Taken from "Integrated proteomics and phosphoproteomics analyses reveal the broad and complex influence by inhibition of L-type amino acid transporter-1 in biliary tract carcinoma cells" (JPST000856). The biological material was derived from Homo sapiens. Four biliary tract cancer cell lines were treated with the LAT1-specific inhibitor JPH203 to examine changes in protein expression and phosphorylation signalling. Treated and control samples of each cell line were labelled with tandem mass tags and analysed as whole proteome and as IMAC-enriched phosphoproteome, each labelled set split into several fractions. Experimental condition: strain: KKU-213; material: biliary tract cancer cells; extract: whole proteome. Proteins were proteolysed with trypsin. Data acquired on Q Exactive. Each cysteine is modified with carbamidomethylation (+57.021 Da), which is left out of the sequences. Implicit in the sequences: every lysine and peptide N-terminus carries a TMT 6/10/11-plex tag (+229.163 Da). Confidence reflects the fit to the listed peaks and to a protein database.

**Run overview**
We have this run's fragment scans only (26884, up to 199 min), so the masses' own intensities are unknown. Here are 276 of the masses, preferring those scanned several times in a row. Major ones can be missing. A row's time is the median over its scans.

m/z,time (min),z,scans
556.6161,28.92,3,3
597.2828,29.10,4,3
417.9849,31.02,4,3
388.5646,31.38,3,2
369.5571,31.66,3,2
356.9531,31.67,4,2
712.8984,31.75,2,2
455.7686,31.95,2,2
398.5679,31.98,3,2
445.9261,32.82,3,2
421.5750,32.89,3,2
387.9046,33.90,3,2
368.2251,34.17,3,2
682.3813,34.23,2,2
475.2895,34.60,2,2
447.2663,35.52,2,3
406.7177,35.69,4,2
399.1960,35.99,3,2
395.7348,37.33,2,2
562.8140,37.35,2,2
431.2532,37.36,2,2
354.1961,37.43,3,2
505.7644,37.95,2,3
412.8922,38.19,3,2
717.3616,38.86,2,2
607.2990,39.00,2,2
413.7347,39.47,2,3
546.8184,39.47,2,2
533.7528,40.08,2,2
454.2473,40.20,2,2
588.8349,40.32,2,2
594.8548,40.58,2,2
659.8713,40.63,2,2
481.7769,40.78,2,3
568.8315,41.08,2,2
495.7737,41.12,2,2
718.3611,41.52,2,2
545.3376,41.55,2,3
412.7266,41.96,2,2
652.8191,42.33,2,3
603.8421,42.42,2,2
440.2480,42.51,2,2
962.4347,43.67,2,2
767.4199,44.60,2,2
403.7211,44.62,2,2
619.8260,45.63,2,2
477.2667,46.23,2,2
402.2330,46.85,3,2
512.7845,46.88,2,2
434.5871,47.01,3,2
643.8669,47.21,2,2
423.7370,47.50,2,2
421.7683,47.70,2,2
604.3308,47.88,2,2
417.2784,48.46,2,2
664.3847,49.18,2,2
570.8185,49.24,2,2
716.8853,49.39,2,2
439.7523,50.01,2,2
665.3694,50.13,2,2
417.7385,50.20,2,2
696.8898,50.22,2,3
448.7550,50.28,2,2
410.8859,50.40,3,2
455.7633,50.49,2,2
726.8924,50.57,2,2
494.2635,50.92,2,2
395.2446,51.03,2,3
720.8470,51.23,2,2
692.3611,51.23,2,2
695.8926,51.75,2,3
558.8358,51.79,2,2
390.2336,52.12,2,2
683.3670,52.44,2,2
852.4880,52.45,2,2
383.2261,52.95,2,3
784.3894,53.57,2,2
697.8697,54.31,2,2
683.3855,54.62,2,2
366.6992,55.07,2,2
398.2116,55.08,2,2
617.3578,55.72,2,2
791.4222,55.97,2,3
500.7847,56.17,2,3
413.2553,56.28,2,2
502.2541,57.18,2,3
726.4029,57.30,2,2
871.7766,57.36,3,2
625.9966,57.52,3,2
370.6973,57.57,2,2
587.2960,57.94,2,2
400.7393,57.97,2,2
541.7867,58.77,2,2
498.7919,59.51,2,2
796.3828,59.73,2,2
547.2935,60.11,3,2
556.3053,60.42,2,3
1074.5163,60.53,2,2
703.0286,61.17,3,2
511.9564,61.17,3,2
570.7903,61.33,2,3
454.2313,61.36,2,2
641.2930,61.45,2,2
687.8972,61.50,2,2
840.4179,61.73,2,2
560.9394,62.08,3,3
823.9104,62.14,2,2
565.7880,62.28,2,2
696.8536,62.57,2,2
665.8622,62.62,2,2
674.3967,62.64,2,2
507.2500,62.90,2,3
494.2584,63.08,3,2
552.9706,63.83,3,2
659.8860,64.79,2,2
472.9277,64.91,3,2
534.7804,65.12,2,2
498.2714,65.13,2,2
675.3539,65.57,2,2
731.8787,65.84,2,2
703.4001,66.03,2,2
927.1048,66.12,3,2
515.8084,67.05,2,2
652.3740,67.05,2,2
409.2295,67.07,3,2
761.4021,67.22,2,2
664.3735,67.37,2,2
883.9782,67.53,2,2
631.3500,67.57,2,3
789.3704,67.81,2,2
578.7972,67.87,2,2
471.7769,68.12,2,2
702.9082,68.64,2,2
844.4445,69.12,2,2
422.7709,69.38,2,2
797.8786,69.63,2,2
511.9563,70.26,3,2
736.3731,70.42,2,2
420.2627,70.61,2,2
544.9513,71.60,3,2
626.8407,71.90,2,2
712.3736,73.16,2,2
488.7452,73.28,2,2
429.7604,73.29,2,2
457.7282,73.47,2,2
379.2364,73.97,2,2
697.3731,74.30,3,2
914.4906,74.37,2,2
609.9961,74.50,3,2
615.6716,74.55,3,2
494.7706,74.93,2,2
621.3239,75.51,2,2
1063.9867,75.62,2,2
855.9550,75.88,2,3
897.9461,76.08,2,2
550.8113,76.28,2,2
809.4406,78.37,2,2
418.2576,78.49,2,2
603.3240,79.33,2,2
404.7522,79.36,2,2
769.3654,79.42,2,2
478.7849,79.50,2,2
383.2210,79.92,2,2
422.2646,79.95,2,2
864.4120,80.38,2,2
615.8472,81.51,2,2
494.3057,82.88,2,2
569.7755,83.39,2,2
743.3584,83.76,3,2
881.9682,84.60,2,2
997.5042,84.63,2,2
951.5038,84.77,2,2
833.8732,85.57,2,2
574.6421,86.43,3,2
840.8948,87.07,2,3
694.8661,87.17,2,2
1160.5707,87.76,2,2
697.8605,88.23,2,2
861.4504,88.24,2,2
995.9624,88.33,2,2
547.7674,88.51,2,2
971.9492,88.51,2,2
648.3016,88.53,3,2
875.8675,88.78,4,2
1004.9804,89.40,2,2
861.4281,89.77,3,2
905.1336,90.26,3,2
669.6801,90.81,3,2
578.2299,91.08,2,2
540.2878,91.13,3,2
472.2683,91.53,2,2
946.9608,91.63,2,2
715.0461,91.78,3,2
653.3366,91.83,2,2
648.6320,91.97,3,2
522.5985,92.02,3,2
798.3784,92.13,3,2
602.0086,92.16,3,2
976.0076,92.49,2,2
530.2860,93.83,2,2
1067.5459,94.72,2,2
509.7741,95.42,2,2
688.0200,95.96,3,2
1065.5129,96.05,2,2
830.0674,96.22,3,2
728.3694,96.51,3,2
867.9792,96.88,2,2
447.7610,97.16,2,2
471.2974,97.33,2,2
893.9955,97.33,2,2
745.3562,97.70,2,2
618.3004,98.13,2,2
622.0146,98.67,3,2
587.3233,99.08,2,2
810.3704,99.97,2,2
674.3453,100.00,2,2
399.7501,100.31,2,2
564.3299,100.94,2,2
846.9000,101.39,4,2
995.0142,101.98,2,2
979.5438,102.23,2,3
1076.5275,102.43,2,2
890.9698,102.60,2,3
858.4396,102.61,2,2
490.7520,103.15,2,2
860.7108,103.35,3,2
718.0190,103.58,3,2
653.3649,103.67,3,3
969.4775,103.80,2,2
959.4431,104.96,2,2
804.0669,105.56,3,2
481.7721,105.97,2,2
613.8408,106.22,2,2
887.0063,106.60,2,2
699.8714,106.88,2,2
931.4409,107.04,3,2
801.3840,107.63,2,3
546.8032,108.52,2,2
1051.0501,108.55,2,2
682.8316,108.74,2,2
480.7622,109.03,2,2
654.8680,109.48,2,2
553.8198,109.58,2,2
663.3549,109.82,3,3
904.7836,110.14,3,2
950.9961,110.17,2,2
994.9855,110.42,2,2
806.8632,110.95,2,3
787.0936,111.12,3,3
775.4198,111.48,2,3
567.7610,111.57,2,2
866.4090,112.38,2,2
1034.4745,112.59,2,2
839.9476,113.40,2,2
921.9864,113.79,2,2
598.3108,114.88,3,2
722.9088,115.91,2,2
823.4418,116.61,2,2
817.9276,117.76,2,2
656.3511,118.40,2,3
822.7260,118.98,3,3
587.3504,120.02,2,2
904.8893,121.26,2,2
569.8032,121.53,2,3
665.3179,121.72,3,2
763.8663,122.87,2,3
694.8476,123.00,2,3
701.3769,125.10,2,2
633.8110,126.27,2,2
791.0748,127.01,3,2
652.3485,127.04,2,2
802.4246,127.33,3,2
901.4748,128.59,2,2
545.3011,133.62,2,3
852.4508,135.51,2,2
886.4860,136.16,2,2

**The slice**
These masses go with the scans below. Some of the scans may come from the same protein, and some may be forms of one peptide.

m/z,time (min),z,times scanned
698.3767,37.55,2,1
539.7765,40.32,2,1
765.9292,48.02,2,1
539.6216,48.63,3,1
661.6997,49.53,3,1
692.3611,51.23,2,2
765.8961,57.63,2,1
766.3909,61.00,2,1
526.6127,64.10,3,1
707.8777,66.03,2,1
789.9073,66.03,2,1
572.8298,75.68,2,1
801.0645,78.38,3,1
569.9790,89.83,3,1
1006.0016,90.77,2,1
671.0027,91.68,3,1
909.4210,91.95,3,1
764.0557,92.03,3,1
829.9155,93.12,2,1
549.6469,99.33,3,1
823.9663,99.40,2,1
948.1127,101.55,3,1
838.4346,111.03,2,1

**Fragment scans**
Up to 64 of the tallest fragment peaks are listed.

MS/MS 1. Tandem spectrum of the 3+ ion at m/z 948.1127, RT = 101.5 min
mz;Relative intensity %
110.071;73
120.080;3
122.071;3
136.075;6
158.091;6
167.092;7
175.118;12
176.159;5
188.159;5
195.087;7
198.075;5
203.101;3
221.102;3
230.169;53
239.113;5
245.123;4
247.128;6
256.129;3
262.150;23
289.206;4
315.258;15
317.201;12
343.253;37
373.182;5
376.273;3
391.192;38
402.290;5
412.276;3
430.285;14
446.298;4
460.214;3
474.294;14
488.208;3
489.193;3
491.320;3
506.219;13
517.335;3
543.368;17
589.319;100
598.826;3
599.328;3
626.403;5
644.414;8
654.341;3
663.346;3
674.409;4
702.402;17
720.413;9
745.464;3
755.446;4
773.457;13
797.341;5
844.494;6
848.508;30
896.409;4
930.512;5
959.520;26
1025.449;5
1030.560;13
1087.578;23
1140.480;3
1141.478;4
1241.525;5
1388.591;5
Candidate: SLLTEADAGHTEFTDEVYQN[+0.9840]ESR, confident
Ion assignments: 110.071 H immonium, 230.169 whole tag, 391.192 y3, 959.520 b7, 262.150 y2, 1087.578 b9, 543.368 b3, 430.285 b2, 506.219 y4, 773.457 b5, 1030.560 b8, 175.118 y1, 317.201 b1, 644.414 b4, 195.087 int. GH, 167.092 int. GH-CO, 844.494 b6, 158.091 y1-NH3, 136.075 Y immonium, 626.403 b4-H2O, 797.341 y6, 402.290 a2, 1241.525 y10, 1388.591 y11, 373.182 y3-H2O, 1025.449 y8, 239.113 int. HT, 896.409 y7, 245.123 y2-NH3, 755.446 b5-H2O, 289.206 a1, 1141.478 y20-H2O++, 120.080 F immonium, 489.193 y4-NH3, 488.208 y4-H2O, 654.341 b11-H2O++, 745.464 a5, 221.102 int. HT-H2O, 1140.480 y9, 412.276 b2-H2O, 663.346 b11++

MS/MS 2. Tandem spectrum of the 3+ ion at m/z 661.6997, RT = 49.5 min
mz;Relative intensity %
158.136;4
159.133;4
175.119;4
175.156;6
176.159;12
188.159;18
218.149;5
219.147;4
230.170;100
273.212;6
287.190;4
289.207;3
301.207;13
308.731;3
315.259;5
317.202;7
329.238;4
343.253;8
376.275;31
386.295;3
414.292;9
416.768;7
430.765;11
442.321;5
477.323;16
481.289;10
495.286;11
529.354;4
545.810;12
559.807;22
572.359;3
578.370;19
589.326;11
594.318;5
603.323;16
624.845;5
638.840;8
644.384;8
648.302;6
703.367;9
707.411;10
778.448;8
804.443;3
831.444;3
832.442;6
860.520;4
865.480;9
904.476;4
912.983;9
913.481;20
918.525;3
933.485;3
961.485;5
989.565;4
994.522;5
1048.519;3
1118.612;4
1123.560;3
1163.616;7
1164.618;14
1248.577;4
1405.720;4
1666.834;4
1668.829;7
Candidate: GKSEEESAETTK, confident
Ion assignments: 230.170 whole tag, 376.275 y1, 559.807 b6++, 578.370 y3, 477.323 y2, 603.323 b7++, 495.286 b5++, 430.765 b4++, 707.411 y4, 865.480 y6, 703.367 b9++, 778.448 y5, 638.840 b8++, 594.318 b7-H2O++, 994.522 y7, 860.520 b4, 1118.612 b6, 287.190 b1, 989.565 b5, 1405.720 b9, 1123.560 y8

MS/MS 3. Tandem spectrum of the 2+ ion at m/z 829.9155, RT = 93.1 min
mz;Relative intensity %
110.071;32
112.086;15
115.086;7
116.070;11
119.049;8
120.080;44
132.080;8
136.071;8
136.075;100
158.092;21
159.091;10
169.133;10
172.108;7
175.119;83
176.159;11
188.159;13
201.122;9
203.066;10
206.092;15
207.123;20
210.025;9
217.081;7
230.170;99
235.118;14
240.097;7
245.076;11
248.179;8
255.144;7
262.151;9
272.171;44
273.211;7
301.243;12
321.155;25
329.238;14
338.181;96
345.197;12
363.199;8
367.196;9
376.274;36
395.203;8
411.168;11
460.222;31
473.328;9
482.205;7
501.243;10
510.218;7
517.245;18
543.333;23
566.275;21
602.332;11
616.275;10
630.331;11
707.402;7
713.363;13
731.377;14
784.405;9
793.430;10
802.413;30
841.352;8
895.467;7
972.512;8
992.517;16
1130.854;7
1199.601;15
Candidate: DDGLTAVAAYDYR, confident
Ion assignments: 136.075 Y immonium, 230.170 whole tag, 338.181 y2, 175.119 y1, 460.222 b2, 802.413 b6, 321.155 y2-NH3, 158.092 y1-NH3, 517.245 b3, 112.086 R-NH3 immonium, 1199.601 y11, 731.377 b5, 713.363 b5-H2O, 345.197 b1, 602.332 a4, 630.331 b4, 616.275 y4, 784.405 b6-H2O, 972.512 b8

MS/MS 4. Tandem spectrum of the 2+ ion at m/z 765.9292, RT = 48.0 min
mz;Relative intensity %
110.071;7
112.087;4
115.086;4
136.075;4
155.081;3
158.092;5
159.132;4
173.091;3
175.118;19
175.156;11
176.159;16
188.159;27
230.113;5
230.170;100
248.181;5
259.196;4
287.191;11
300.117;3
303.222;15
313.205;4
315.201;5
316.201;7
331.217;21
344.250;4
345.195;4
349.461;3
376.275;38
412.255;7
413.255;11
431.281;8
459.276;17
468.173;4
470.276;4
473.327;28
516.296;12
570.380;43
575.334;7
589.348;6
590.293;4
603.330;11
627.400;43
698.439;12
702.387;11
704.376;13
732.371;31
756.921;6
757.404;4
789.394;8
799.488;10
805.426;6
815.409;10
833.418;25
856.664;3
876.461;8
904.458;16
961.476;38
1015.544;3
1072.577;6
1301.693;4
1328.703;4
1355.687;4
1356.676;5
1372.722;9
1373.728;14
Candidate: TQGSETAGPPK, confident
Ion assignments: 230.170 whole tag, 570.380 y3, 627.400 y4, 961.476 b8, 376.275 y1, 732.371 b5, 473.327 y2, 833.418 b6, 331.217 b1, 459.276 b2, 904.458 b7, 303.222 a1, 704.376 a5, 698.439 y5, 516.296 b3, 603.330 b4, 799.488 y6, 815.409 b6-H2O, 876.461 a7, 431.281 a2, 575.334 a4, 805.426 a6, 756.921 precursor-H2O++, 1072.577 y9, 230.113 int. TAG, 155.081 int. GP, 173.091 int. TA

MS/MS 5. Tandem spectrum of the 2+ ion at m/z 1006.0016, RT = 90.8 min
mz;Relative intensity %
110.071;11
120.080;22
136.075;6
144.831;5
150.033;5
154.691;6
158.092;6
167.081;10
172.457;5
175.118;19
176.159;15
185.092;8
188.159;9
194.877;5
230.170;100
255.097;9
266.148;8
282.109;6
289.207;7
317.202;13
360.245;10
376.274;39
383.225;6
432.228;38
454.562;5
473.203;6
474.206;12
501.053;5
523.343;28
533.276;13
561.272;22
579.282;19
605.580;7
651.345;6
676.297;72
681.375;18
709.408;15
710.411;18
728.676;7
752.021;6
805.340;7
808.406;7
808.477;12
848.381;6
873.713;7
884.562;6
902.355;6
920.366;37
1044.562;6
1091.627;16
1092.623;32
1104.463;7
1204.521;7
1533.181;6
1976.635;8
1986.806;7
Candidate: SDEN[+0.9840]EDPSVVGEFK, confident
Ion assignments: 230.170 whole tag, 676.297 b4, 376.274 y1, 432.228 b2, 920.366 b6, 523.343 y2, 561.272 b3, 120.080 F immonium, 1091.627 y8, 709.408 y4, 533.276 a3, 317.202 b1, 808.477 y5, 167.081 int. PS-H2O, 185.092 int. PS, 289.207 a1, 805.340 b5, 383.225 int. PSVV, 902.355 b6-H2O

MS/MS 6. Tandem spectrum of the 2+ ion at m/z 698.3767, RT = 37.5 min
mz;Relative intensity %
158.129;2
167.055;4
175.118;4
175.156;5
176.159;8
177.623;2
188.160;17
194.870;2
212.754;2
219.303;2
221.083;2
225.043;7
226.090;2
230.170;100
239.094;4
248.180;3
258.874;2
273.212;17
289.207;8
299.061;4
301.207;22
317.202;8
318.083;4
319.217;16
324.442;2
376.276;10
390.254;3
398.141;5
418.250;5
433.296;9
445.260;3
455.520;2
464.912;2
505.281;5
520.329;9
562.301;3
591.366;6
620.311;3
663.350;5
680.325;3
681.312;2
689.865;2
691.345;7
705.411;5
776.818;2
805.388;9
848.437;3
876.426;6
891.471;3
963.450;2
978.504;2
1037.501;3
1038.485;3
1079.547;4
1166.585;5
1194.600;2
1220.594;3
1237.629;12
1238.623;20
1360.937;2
Candidate: STSGENASGK, confident
Ion assignments: 230.170 whole tag, 376.276 y1, 520.329 y3, 805.388 b6, 433.296 y2, 317.202 b1, 289.207 a1, 691.345 b5, 876.426 b7, 591.366 y4, 663.350 a5, 705.411 y5, 505.281 b3, 418.250 b2, 1079.547 y9, 891.471 y7, 390.254 a2, 562.301 b4, 978.504 y8, 963.450 b8, 689.865 precursor-NH3++

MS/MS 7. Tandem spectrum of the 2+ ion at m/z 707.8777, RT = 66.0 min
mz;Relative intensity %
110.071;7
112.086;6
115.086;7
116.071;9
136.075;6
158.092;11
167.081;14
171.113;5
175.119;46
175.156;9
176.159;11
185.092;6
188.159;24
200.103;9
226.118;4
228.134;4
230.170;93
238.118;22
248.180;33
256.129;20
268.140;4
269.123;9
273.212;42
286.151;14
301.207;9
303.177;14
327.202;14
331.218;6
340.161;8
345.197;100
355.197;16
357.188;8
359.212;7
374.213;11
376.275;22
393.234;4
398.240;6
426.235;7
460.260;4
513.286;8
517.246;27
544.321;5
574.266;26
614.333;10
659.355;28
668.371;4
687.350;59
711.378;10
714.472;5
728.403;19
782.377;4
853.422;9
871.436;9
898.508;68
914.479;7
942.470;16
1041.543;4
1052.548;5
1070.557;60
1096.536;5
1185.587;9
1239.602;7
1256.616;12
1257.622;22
Candidate: N[+0.9840]GDGLPSAVAQR, confident
Ion assignments: 345.197 b1, 230.170 whole tag, 898.508 y9, 1070.557 y11, 687.350 b5, 175.119 y1, 659.355 a5, 517.246 b3, 574.266 b4, 238.118 int. PSA-H2O, 256.129 int. PSA, 728.403 y7, 355.197 int. GLPS, 942.470 b8, 286.151 y2-NH3, 303.177 y2, 167.081 int. PS-H2O, 374.213 y3, 158.092 y1-NH3, 711.378 y7-NH3, 853.422 b7-H2O, 200.103 int. AQ, 871.436 b7, 357.188 y3-NH3, 426.235 int. PSAVA, 914.479 a8, 185.092 int. PS, 112.086 R-NH3 immonium, 1052.548 y11-H2O, 171.113 int. GL, 544.321 y5, 1041.543 b9

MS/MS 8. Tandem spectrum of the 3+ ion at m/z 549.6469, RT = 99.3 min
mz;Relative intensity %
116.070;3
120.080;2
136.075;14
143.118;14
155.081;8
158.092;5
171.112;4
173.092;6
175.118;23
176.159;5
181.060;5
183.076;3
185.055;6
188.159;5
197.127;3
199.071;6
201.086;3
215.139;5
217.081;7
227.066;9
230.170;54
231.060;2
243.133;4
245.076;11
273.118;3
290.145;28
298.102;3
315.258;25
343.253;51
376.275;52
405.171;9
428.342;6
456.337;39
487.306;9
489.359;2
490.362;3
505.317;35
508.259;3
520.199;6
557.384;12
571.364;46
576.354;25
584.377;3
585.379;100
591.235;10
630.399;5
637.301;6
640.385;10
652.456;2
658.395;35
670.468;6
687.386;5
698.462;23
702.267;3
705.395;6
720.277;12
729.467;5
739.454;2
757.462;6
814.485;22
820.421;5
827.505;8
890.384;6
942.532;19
Candidate: IIEIEDEAEK, confident
Ion assignments: 585.379 b3, 230.170 whole tag, 376.275 y1, 343.253 b1, 456.337 b2, 505.317 y2, 315.258 a1, 576.354 y3, 698.462 b4, 942.532 b6, 557.384 a3, 245.076 int. ED, 487.306 y2-H2O, 227.066 int. ED-H2O, 827.505 b5, 217.081 int. ED-CO, 670.468 a4, 705.395 y4, 428.342 a2, 173.092 int. EA-CO, 215.139 int. IE-CO, 820.421 y5, 687.386 y4-H2O, 243.133 int. IE, 183.076 int. EA-H2O, 201.086 int. EA
Likely also present: ILDSVGIEADDDR (3+, m/z 549.62): 175.118 y1, 290.145 y2, 405.171 y3, 520.199 y4, 571.364 b3, 591.235 y5, 658.395 b4, 720.277 y6, 757.462 b5, 814.485 b6, 890.384 y8

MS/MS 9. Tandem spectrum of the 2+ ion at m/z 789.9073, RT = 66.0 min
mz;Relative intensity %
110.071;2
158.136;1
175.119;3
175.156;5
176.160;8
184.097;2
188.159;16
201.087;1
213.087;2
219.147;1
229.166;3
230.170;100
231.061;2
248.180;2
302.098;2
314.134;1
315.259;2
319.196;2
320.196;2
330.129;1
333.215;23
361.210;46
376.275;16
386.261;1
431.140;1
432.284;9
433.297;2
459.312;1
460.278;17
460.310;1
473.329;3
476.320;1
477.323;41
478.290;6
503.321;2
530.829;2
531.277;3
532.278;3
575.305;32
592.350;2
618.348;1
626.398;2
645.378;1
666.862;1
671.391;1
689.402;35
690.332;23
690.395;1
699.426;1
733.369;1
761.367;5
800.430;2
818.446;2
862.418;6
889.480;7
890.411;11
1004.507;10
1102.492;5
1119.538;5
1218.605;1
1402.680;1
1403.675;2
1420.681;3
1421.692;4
Candidate: MVN[+0.9840]DAEPDTK, confident
Ion assignments: 230.170 whole tag, 361.210 b1, 477.323 y2, 689.402 y4, 575.305 b3, 690.332 b4, 333.215 a1, 460.278 b2, 376.275 y1, 890.411 b6, 1004.507 y7, 432.284 a2, 889.480 y6, 862.418 a6, 1102.492 b8, 761.367 b5, 1119.538 y8, 592.350 y3, 302.098 int. N[+0.9840]DA, 231.061 int. N[+0.9840]D, 213.087 int. PD, 800.430 y5-H2O, 818.446 y5, 201.087 int. AE, 459.312 y2-H2O, 314.134 int. PDT, 671.391 y4-H2O, 431.140 int. N[+0.9840]DAE, 733.369 a5, 330.129 int. VN[+0.9840]D, 1218.605 y9

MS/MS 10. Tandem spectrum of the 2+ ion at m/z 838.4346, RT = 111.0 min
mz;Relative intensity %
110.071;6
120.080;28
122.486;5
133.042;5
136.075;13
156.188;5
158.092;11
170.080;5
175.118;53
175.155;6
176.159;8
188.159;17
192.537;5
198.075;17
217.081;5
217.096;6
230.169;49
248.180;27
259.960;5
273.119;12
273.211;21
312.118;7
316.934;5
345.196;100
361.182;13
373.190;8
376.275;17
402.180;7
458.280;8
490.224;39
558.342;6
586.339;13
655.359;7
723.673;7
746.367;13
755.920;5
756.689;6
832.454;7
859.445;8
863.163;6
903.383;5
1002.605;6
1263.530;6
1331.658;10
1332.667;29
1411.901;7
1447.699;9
Candidate: N[+0.9840]LQCLVIDEADR, fairly confident
Ion assignments: 345.196 b1, 175.118 y1, 230.169 whole tag, 490.224 y4, 586.339 b3, 746.367 b4, 361.182 y3, 273.119 y2-NH3, 158.092 y1-NH3, 1331.658 y11, 859.445 b5, 458.280 b2, 373.190 int. CLV, 402.180 int. LQC, 558.342 a3, 133.042 C(cam) immonium

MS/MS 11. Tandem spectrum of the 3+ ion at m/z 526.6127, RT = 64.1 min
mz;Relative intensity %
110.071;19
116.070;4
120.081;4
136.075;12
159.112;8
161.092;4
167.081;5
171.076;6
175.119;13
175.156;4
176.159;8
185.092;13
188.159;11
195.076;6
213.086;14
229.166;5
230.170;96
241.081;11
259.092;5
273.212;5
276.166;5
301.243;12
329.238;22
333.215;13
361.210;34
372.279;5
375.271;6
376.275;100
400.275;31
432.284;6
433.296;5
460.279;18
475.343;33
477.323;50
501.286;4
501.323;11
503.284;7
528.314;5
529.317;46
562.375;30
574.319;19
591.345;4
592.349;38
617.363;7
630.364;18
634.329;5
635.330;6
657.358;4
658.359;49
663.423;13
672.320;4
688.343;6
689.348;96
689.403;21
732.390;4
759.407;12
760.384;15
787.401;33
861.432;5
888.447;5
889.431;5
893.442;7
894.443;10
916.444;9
Against scan 9, the neutral mass is about 0.98 Da lighter. Recurring here: that scan's b1, b2, y1, y2, y3 and y4. Moved by the same mass: scan 9's b3 to 574.319, b4 to 689.348, b5 to 760.384, b6 to 889.431.
Candidate: MVNDAEPDTK, confident
Ion assignments: 376.275 y1, 689.348 b4, 230.170 whole tag, 477.323 y2, 592.349 y3, 361.210 b1, 689.403 y4, 574.319 b3, 460.279 b2, 760.384 b5, 333.215 a1, 432.284 a2, 861.432 a6, 889.431 b6, 672.320 b4-NH3, 732.390 a5

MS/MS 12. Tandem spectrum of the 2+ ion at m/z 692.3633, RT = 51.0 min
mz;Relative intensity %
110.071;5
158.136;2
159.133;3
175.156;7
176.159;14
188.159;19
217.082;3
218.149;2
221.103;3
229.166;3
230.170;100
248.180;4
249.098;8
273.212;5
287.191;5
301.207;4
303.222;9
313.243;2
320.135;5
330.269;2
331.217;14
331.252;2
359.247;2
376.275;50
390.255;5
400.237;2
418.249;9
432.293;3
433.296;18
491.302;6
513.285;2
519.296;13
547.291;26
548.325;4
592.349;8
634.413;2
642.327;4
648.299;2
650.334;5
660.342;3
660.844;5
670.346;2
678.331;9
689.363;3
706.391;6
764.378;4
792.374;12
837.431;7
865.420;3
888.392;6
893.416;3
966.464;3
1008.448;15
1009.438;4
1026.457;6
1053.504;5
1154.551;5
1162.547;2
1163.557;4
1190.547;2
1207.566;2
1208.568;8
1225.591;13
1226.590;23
Candidate: TSEMNTDK, confident
Ion assignments: 230.170 whole tag, 376.275 y1, 547.291 b3, 1008.448 b7, 331.217 b1, 519.296 a3, 792.374 b5, 678.331 b4, 303.222 a1, 418.249 b2, 592.349 y3, 837.431 y5, 706.391 y4, 491.302 y2, 650.334 a4, 1053.504 y7, 390.255 a2, 764.378 a5, 893.416 b6, 689.363 y4-NH3, 359.247 y1-NH3, 400.237 b2-H2O

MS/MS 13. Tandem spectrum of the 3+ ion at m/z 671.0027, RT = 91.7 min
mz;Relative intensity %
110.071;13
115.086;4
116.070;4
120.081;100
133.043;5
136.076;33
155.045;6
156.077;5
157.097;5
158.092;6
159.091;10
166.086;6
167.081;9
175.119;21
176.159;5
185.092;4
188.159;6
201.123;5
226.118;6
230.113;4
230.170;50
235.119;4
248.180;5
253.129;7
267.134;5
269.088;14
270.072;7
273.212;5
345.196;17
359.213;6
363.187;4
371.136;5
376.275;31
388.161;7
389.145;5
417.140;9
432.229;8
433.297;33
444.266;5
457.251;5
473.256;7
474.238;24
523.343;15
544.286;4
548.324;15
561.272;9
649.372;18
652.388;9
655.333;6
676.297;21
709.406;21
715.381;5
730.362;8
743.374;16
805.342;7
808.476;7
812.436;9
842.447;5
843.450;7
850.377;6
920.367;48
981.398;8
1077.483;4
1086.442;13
Same neutral mass as scan 5, in a different charge state. Recurring here: scan 5's b3, b4, b5, b6, y1, y2, y4 and y5.
Candidate: SDEN[+0.9840]EDPSVVGEFK, confident
Ion assignments: 120.081 F immonium, 230.170 whole tag, 920.367 b6, 376.275 y1, 709.406 y4, 676.297 b4, 523.343 y2, 1086.442 b8-H2O, 652.388 y3, 561.272 b3, 432.229 b2, 805.342 b5, 808.476 y5

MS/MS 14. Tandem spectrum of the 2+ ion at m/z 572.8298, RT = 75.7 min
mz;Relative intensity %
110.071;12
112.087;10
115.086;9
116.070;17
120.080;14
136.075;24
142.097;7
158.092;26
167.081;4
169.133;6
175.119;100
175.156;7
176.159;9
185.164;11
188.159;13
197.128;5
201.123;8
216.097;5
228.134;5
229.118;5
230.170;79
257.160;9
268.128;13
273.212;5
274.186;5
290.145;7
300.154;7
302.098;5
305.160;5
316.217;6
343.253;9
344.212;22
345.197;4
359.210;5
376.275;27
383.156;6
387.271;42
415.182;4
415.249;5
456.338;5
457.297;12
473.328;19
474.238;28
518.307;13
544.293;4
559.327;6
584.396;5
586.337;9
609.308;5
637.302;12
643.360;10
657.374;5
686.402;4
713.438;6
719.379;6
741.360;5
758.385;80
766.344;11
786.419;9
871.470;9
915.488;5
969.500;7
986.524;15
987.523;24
Candidate: NLDADLVR, confident
Ion assignments: 175.119 y1, 758.385 b5, 230.170 whole tag, 387.271 y3, 158.092 y1-NH3, 344.212 b1, 457.297 b2, 643.360 b4, 112.087 R-NH3 immonium, 871.470 b6, 257.160 y2-NH3, 300.154 int. LDA, 316.217 a1, 302.098 int. DAD, 274.186 y2, 741.360 b5-NH3, 415.182 int. LDAD

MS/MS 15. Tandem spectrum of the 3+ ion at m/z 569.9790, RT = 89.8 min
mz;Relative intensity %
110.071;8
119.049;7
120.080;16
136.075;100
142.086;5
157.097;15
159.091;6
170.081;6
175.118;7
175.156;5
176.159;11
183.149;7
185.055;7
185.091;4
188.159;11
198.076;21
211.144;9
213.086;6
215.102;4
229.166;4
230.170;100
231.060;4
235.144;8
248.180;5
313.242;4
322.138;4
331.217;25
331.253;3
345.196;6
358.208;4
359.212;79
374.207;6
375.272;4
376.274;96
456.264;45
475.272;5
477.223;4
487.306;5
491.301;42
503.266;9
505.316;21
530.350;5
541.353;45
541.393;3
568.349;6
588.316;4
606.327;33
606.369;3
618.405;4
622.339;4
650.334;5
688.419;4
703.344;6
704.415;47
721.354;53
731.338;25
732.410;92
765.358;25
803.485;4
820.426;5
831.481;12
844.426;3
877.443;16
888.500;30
Candidate: EPLYVGVDDDK, confident
Ion assignments: 136.075 Y immonium, 230.170 whole tag, 376.274 y1, 732.410 b4, 359.212 b1, 721.354 y4, 704.415 a4, 541.353 a3, 456.264 b2, 491.301 y2, 606.327 y3, 888.500 b6, 331.217 a1, 877.443 y6, 157.097 int. VG, 831.481 b5, 211.144 int. PL, 183.149 int. PL-CO, 703.344 y4-H2O, 374.207 int. PLY, 820.426 y5, 231.060 int. DD, 803.485 a5, 215.102 int. VD, 588.316 y3-H2O

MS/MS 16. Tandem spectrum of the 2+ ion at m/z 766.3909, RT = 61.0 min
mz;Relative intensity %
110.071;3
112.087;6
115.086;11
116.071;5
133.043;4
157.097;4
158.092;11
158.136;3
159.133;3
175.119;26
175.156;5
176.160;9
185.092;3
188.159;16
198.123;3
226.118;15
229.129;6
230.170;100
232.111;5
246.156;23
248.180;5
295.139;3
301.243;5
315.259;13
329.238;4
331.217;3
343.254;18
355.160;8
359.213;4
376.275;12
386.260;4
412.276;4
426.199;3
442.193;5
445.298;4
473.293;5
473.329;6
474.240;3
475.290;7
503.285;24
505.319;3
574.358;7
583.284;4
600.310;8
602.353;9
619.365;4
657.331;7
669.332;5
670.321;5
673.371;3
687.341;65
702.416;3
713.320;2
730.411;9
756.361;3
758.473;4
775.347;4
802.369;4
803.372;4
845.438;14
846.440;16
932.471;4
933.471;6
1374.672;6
Candidate: LCVQN[+0.9840]SPQEAR, confident
Ion assignments: 230.170 whole tag, 687.341 y6, 175.119 y1, 503.285 b2, 246.156 y2, 343.254 b1, 226.118 int. PQ, 845.438 b5, 315.259 a1, 158.092 y1-NH3, 602.353 b3, 730.411 b4, 600.310 y5, 355.160 int. PQE, 475.290 a2, 574.358 a3, 112.087 R-NH3 immonium, 229.129 y2-NH3, 669.332 y6-H2O, 442.193 int. SPQE, 670.321 y6-NH3, 583.284 y5-NH3, 932.471 b6, 803.372 y7 isotope, 802.369 y7, 133.043 C(cam) immonium, 157.097 int. SP-CO, 702.416 a4, 198.123 int. PQ-CO, 426.199 int. PQEA, 185.092 int. SP

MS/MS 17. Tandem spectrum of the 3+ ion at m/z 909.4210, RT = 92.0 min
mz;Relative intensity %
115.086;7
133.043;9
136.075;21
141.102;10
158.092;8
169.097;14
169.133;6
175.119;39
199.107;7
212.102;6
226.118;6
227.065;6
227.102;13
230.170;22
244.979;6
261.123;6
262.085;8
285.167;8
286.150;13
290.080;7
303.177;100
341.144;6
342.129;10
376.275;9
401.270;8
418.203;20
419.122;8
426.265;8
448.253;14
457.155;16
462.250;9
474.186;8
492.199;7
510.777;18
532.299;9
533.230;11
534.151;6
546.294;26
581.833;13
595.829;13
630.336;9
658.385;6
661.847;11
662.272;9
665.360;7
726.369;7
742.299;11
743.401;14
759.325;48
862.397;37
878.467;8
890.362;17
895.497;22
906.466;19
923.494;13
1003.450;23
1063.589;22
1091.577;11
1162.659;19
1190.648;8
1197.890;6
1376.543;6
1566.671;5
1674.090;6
Candidate: GRPYGYPAVCEEDLMPEDDQR, confident
Ion assignments: 303.177 y2, 759.325 y6, 175.119 y1, 862.397 b13++, 546.294 b8++, 1003.450 y8, 895.497 a6, 230.170 whole tag, 1063.589 a8, 136.075 Y immonium, 418.203 y3, 906.466 b6-NH3, 1162.659 a9, 510.777 b7++, 890.362 y7, 457.155 int. PEDD, 169.097 int. PA, 743.401 b5-NH3, 286.150 y2-NH3, 923.494 b6, 227.102 int. PE, 595.829 b9++, 533.230 y4, 1091.577 b8, 742.299 y6-NH3, 342.129 int. PED, 141.102 int. PA-CO, 133.043 C(cam) immonium, 462.250 b6++, 662.272 y5, 419.122 int. CEE, 1190.648 b9, 262.085 int. CE-CO, 158.092 y1-NH3, 285.167 y2-H2O, 426.265 b2-NH3, 290.080 int. CE, 199.107 int. PE-CO, 534.151 int. CEED, 261.123 int. PY

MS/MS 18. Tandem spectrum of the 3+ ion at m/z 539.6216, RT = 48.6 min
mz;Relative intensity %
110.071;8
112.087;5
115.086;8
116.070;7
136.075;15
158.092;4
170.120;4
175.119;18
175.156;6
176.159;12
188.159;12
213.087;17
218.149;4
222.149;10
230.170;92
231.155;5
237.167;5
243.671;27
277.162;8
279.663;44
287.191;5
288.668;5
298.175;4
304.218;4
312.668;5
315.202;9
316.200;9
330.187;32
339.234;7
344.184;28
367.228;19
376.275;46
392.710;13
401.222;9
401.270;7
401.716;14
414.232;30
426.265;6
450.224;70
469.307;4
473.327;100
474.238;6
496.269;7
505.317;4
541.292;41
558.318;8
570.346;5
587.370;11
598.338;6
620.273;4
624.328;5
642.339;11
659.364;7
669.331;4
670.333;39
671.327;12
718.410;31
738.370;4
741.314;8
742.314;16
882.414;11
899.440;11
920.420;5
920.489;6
Candidate: GRDEPN[+0.9840]MNPK, confident
Ion assignments: 473.327 y2, 230.170 whole tag, 450.224 b6++, 376.275 y1, 279.663 b3++, 541.292 b3-NH3, 670.333 b4-NH3, 718.410 y4, 344.184 b4++, 213.087 int. PN[+0.9840], 392.710 b5++, 587.370 y3, 882.414 b6-NH3, 899.440 b6, 222.149 b2++, 558.318 b3, 426.265 b2-NH3, 570.346 y3-NH3, 287.191 b1, 237.167 y2++, 112.087 R-NH3 immonium

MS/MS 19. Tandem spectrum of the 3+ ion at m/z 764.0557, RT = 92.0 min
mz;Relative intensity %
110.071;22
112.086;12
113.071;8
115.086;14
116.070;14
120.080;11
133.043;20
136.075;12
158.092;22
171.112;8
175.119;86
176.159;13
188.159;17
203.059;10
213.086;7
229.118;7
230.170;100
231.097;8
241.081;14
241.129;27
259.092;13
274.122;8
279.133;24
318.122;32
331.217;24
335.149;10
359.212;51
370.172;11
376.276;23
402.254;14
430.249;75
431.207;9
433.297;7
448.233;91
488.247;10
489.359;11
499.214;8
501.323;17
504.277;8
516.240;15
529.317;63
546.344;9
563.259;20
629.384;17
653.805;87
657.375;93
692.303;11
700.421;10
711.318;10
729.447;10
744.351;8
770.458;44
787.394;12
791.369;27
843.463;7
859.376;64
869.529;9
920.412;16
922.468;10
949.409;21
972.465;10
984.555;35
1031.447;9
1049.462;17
Candidate: EAVQLVN[+0.9840]TREEVEDLCR, confident
Ion assignments: 230.170 whole tag, 657.375 b4, 448.233 y3, 653.805 y10++, 175.119 y1, 430.249 b2, 529.317 b3, 359.212 b1, 770.458 b5, 984.555 b7, 318.122 y2-NH3, 791.369 y6, 331.217 a1, 158.092 y1-NH3, 133.043 C(cam) immonium, 563.259 y4, 501.323 a3, 1049.462 y8, 629.384 a4, 920.412 y7, 516.240 int. TREE, 402.254 a2, 241.081 int. EE-H2O, 259.092 int. EE, 112.086 R-NH3 immonium, 692.303 y5, 711.318 y11++, 335.149 y2, 869.529 b6, 431.207 y3-NH3, 1031.447 y8-H2O, 274.122 int. LC, 231.097 int. EE-CO, 171.112 int. AV, 229.118 int. EV

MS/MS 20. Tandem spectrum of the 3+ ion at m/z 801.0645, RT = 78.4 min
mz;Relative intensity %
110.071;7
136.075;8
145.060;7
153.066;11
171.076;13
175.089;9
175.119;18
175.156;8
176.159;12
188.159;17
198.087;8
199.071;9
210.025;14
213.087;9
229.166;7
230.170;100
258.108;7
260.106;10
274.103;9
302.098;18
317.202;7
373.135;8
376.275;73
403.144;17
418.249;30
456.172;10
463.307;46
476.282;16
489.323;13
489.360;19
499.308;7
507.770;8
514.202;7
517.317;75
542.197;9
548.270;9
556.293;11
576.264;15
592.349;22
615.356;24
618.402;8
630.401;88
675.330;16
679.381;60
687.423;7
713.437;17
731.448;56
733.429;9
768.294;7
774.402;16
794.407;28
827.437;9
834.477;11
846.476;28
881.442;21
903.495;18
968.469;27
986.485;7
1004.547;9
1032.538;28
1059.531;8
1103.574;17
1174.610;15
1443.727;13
Candidate: STVLTN[+0.9840]GEAAMQSSN[+0.9840]SESK, confident
Ion assignments: 230.170 whole tag, 630.401 b4, 517.317 b3, 376.275 y1, 679.381 y4, 731.448 b5, 463.307 y2, 418.249 b2, 1032.538 b8, 846.476 b6, 794.407 y5, 968.469 y7, 592.349 y3, 881.442 y6, 903.495 b7, 302.098 int. N[+0.9840]GE, 403.144 int. TN[+0.9840]GE, 1103.574 b9, 713.437 b5-H2O, 1174.610 b10, 489.323 a3, 260.106 int. MQ, 1004.547 a8, 274.103 int. TN[+0.9840]G, 373.135 int. N[+0.9840]GEA, 499.308 b3-H2O, 317.202 b1, 258.108 int. GEA

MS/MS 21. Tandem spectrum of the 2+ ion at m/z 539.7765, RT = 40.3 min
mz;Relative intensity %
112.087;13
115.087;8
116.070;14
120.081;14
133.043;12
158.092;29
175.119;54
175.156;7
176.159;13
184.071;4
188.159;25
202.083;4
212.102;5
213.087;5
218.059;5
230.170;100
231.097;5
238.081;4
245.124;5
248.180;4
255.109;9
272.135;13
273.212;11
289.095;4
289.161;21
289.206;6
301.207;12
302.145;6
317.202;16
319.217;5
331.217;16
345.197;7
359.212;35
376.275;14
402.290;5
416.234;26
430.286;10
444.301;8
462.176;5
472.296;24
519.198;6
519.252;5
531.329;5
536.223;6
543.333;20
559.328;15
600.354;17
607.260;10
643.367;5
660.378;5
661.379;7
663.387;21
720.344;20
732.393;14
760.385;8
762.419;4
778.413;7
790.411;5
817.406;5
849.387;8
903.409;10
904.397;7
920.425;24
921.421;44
Candidate: ELAGCGSR, fairly confident
Ion assignments: 230.170 whole tag, 175.119 y1, 359.212 b1, 158.092 y1-NH3, 472.296 b2, 543.333 b3, 720.344 y7, 600.354 b4, 331.217 a1, 732.393 a5, 112.087 R-NH3 immonium, 133.043 C(cam) immonium, 607.260 y6, 760.385 b5, 444.301 a2, 519.198 y5-NH3, 302.145 y3-NH3, 536.223 y5, 245.124 y2-NH3, 462.176 y4-NH3, 817.406 b6, 231.097 y4-H2O++, 289.095 int. AGC

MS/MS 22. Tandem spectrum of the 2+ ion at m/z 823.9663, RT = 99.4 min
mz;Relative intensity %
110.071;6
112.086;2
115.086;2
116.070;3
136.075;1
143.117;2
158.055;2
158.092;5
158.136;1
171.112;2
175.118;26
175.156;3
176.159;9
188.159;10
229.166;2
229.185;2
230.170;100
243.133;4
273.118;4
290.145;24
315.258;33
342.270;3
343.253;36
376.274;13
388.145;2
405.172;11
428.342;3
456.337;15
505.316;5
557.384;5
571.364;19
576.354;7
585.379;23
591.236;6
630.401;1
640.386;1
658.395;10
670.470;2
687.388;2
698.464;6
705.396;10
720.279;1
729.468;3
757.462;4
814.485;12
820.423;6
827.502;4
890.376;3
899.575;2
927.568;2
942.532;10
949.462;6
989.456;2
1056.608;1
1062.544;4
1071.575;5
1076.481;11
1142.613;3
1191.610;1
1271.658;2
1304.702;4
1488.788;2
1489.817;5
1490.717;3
Same neutral mass as scan 8, in a different charge state and at about the same time. Recurring here: scan 8's b4, b5, b6, y1, y2, y3, y4 and y5.
Candidate: IIEIEDEAEK, confident
Ion assignments: 230.170 whole tag, 343.253 b1, 315.258 a1, 585.379 b3, 456.337 b2, 376.274 y1, 705.396 y4, 942.532 b6, 576.354 y3, 698.464 b4, 949.462 y6, 820.423 y5, 505.316 y2, 1071.575 b7, 557.384 a3, 1062.544 y7, 827.502 b5, 428.342 a2, 1142.613 b8, 687.388 y4-H2O, 1271.658 b9, 670.470 a4

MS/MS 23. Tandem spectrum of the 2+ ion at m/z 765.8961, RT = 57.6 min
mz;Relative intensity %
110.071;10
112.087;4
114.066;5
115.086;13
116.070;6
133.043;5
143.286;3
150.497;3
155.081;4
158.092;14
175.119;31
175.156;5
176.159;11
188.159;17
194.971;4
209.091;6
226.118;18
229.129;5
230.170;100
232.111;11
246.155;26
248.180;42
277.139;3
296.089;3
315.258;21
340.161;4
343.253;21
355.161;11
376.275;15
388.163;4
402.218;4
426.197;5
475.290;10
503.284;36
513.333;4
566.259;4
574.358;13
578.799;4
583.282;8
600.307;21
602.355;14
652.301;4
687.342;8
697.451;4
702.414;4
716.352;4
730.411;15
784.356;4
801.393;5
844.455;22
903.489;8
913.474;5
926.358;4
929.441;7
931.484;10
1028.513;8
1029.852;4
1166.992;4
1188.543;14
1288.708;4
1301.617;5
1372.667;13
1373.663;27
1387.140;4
Against scan 16, the neutral mass is about 0.99 Da lighter. Recurring here: scan 16's b1, b2, b3, b4, y1, y2, y5 and y6. Shifted by that mass: that scan's b5 to 844.455, b6 to 931.484, y7 to 801.393.
Candidate: LCVQNSPQEAR, confident
Ion assignments: 230.170 whole tag, 503.284 b2, 175.119 y1, 246.155 y2, 844.455 b5, 343.253 b1, 315.258 a1, 600.307 y5, 226.118 int. PQ, 730.411 b4, 1188.543 y10, 602.355 b3, 158.092 y1-NH3, 574.358 a3, 355.161 int. PQE, 931.484 b6, 475.290 a2, 583.282 y5-NH3, 903.489 a6, 687.342 y6, 1028.513 y9, 929.441 y8, 229.129 y2-NH3, 133.043 C(cam) immonium, 426.197 int. PQEA, 801.393 y7, 913.474 b6-H2O, 388.163 int. CVQ, 702.414 a4, 112.087 R-NH3 immonium, 784.356 y7-NH3

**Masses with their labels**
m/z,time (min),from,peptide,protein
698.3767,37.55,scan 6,STSGENASGK,MYOF
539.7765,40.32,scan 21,ELAGCGSR,NADK2
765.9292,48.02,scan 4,TQGSETAGPPK,SURF6
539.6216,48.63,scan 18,GRDEPN[+0.9840]MNPK,MYOF (or a close relative)
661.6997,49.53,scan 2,GKSEEESAETTK,DDX18
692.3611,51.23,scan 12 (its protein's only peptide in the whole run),TSEMNTDK,NMD3 (rests on one peptide)
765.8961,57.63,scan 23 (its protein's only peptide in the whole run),LCVQNSPQEAR,CSTF2 (rests on one peptide)
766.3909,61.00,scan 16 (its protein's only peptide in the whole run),LCVQN[+0.9840]SPQEAR,CSTF2 (rests on one peptide)
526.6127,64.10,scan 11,MVNDAEPDTK,DDX18
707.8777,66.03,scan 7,N[+0.9840]GDGLPSAVAQR,NUP188
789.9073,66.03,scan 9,MVN[+0.9840]DAEPDTK,DDX18
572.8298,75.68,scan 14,NLDADLVR,RBM15B
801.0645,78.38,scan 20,STVLTN[+0.9840]GEAAMQSSN[+0.9840]SESK,DDX18
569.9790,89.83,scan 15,EPLYVGVDDDK,DDX18
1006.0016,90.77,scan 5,SDEN[+0.9840]EDPSVVGEFK,MYOF
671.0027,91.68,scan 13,SDEN[+0.9840]EDPSVVGEFK,MYOF
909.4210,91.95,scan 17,GRPYGYPAVCEEDLMPEDDQR,RBM15B
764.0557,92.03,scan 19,EAVQLVN[+0.9840]TREEVEDLCR,ALDH18A1
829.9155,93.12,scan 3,DDGLTAVAAYDYR,PLXNA1
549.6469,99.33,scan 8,IIEIEDEAEK,TRIM29
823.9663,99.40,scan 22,IIEIEDEAEK,TRIM29
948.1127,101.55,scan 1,SLLTEADAGHTEFTDEVYQN[+0.9840]ESR,MYOF
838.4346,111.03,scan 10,N[+0.9840]LQCLVIDEADR,DDX18

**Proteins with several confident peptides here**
- Scans 1, 5, 6, 13 and 18: 4 peptides of Myoferlin (MYOF, Q9NZM1). These scans cover residues 799-808, 918-940, 1508-1521 and 1986-1995 of its 2061 residues. 1 of the peptides could also come from a close relative.
- Scans 2, 9, 10, 11, 15 and 20: 5 peptides of ATP-dependent RNA helicase DDX18 (DDX18, Q9NVP1). These scans cover residues 90-108, 117-126, 134-145, 326-337 and 382-392 of its 670 residues.
- Scans 14 and 17: 2 peptides of Putative RNA-binding protein 15B (RBM15B, Q8NDT2). These scans cover residues 314-334 and 522-529 of its 890 residues.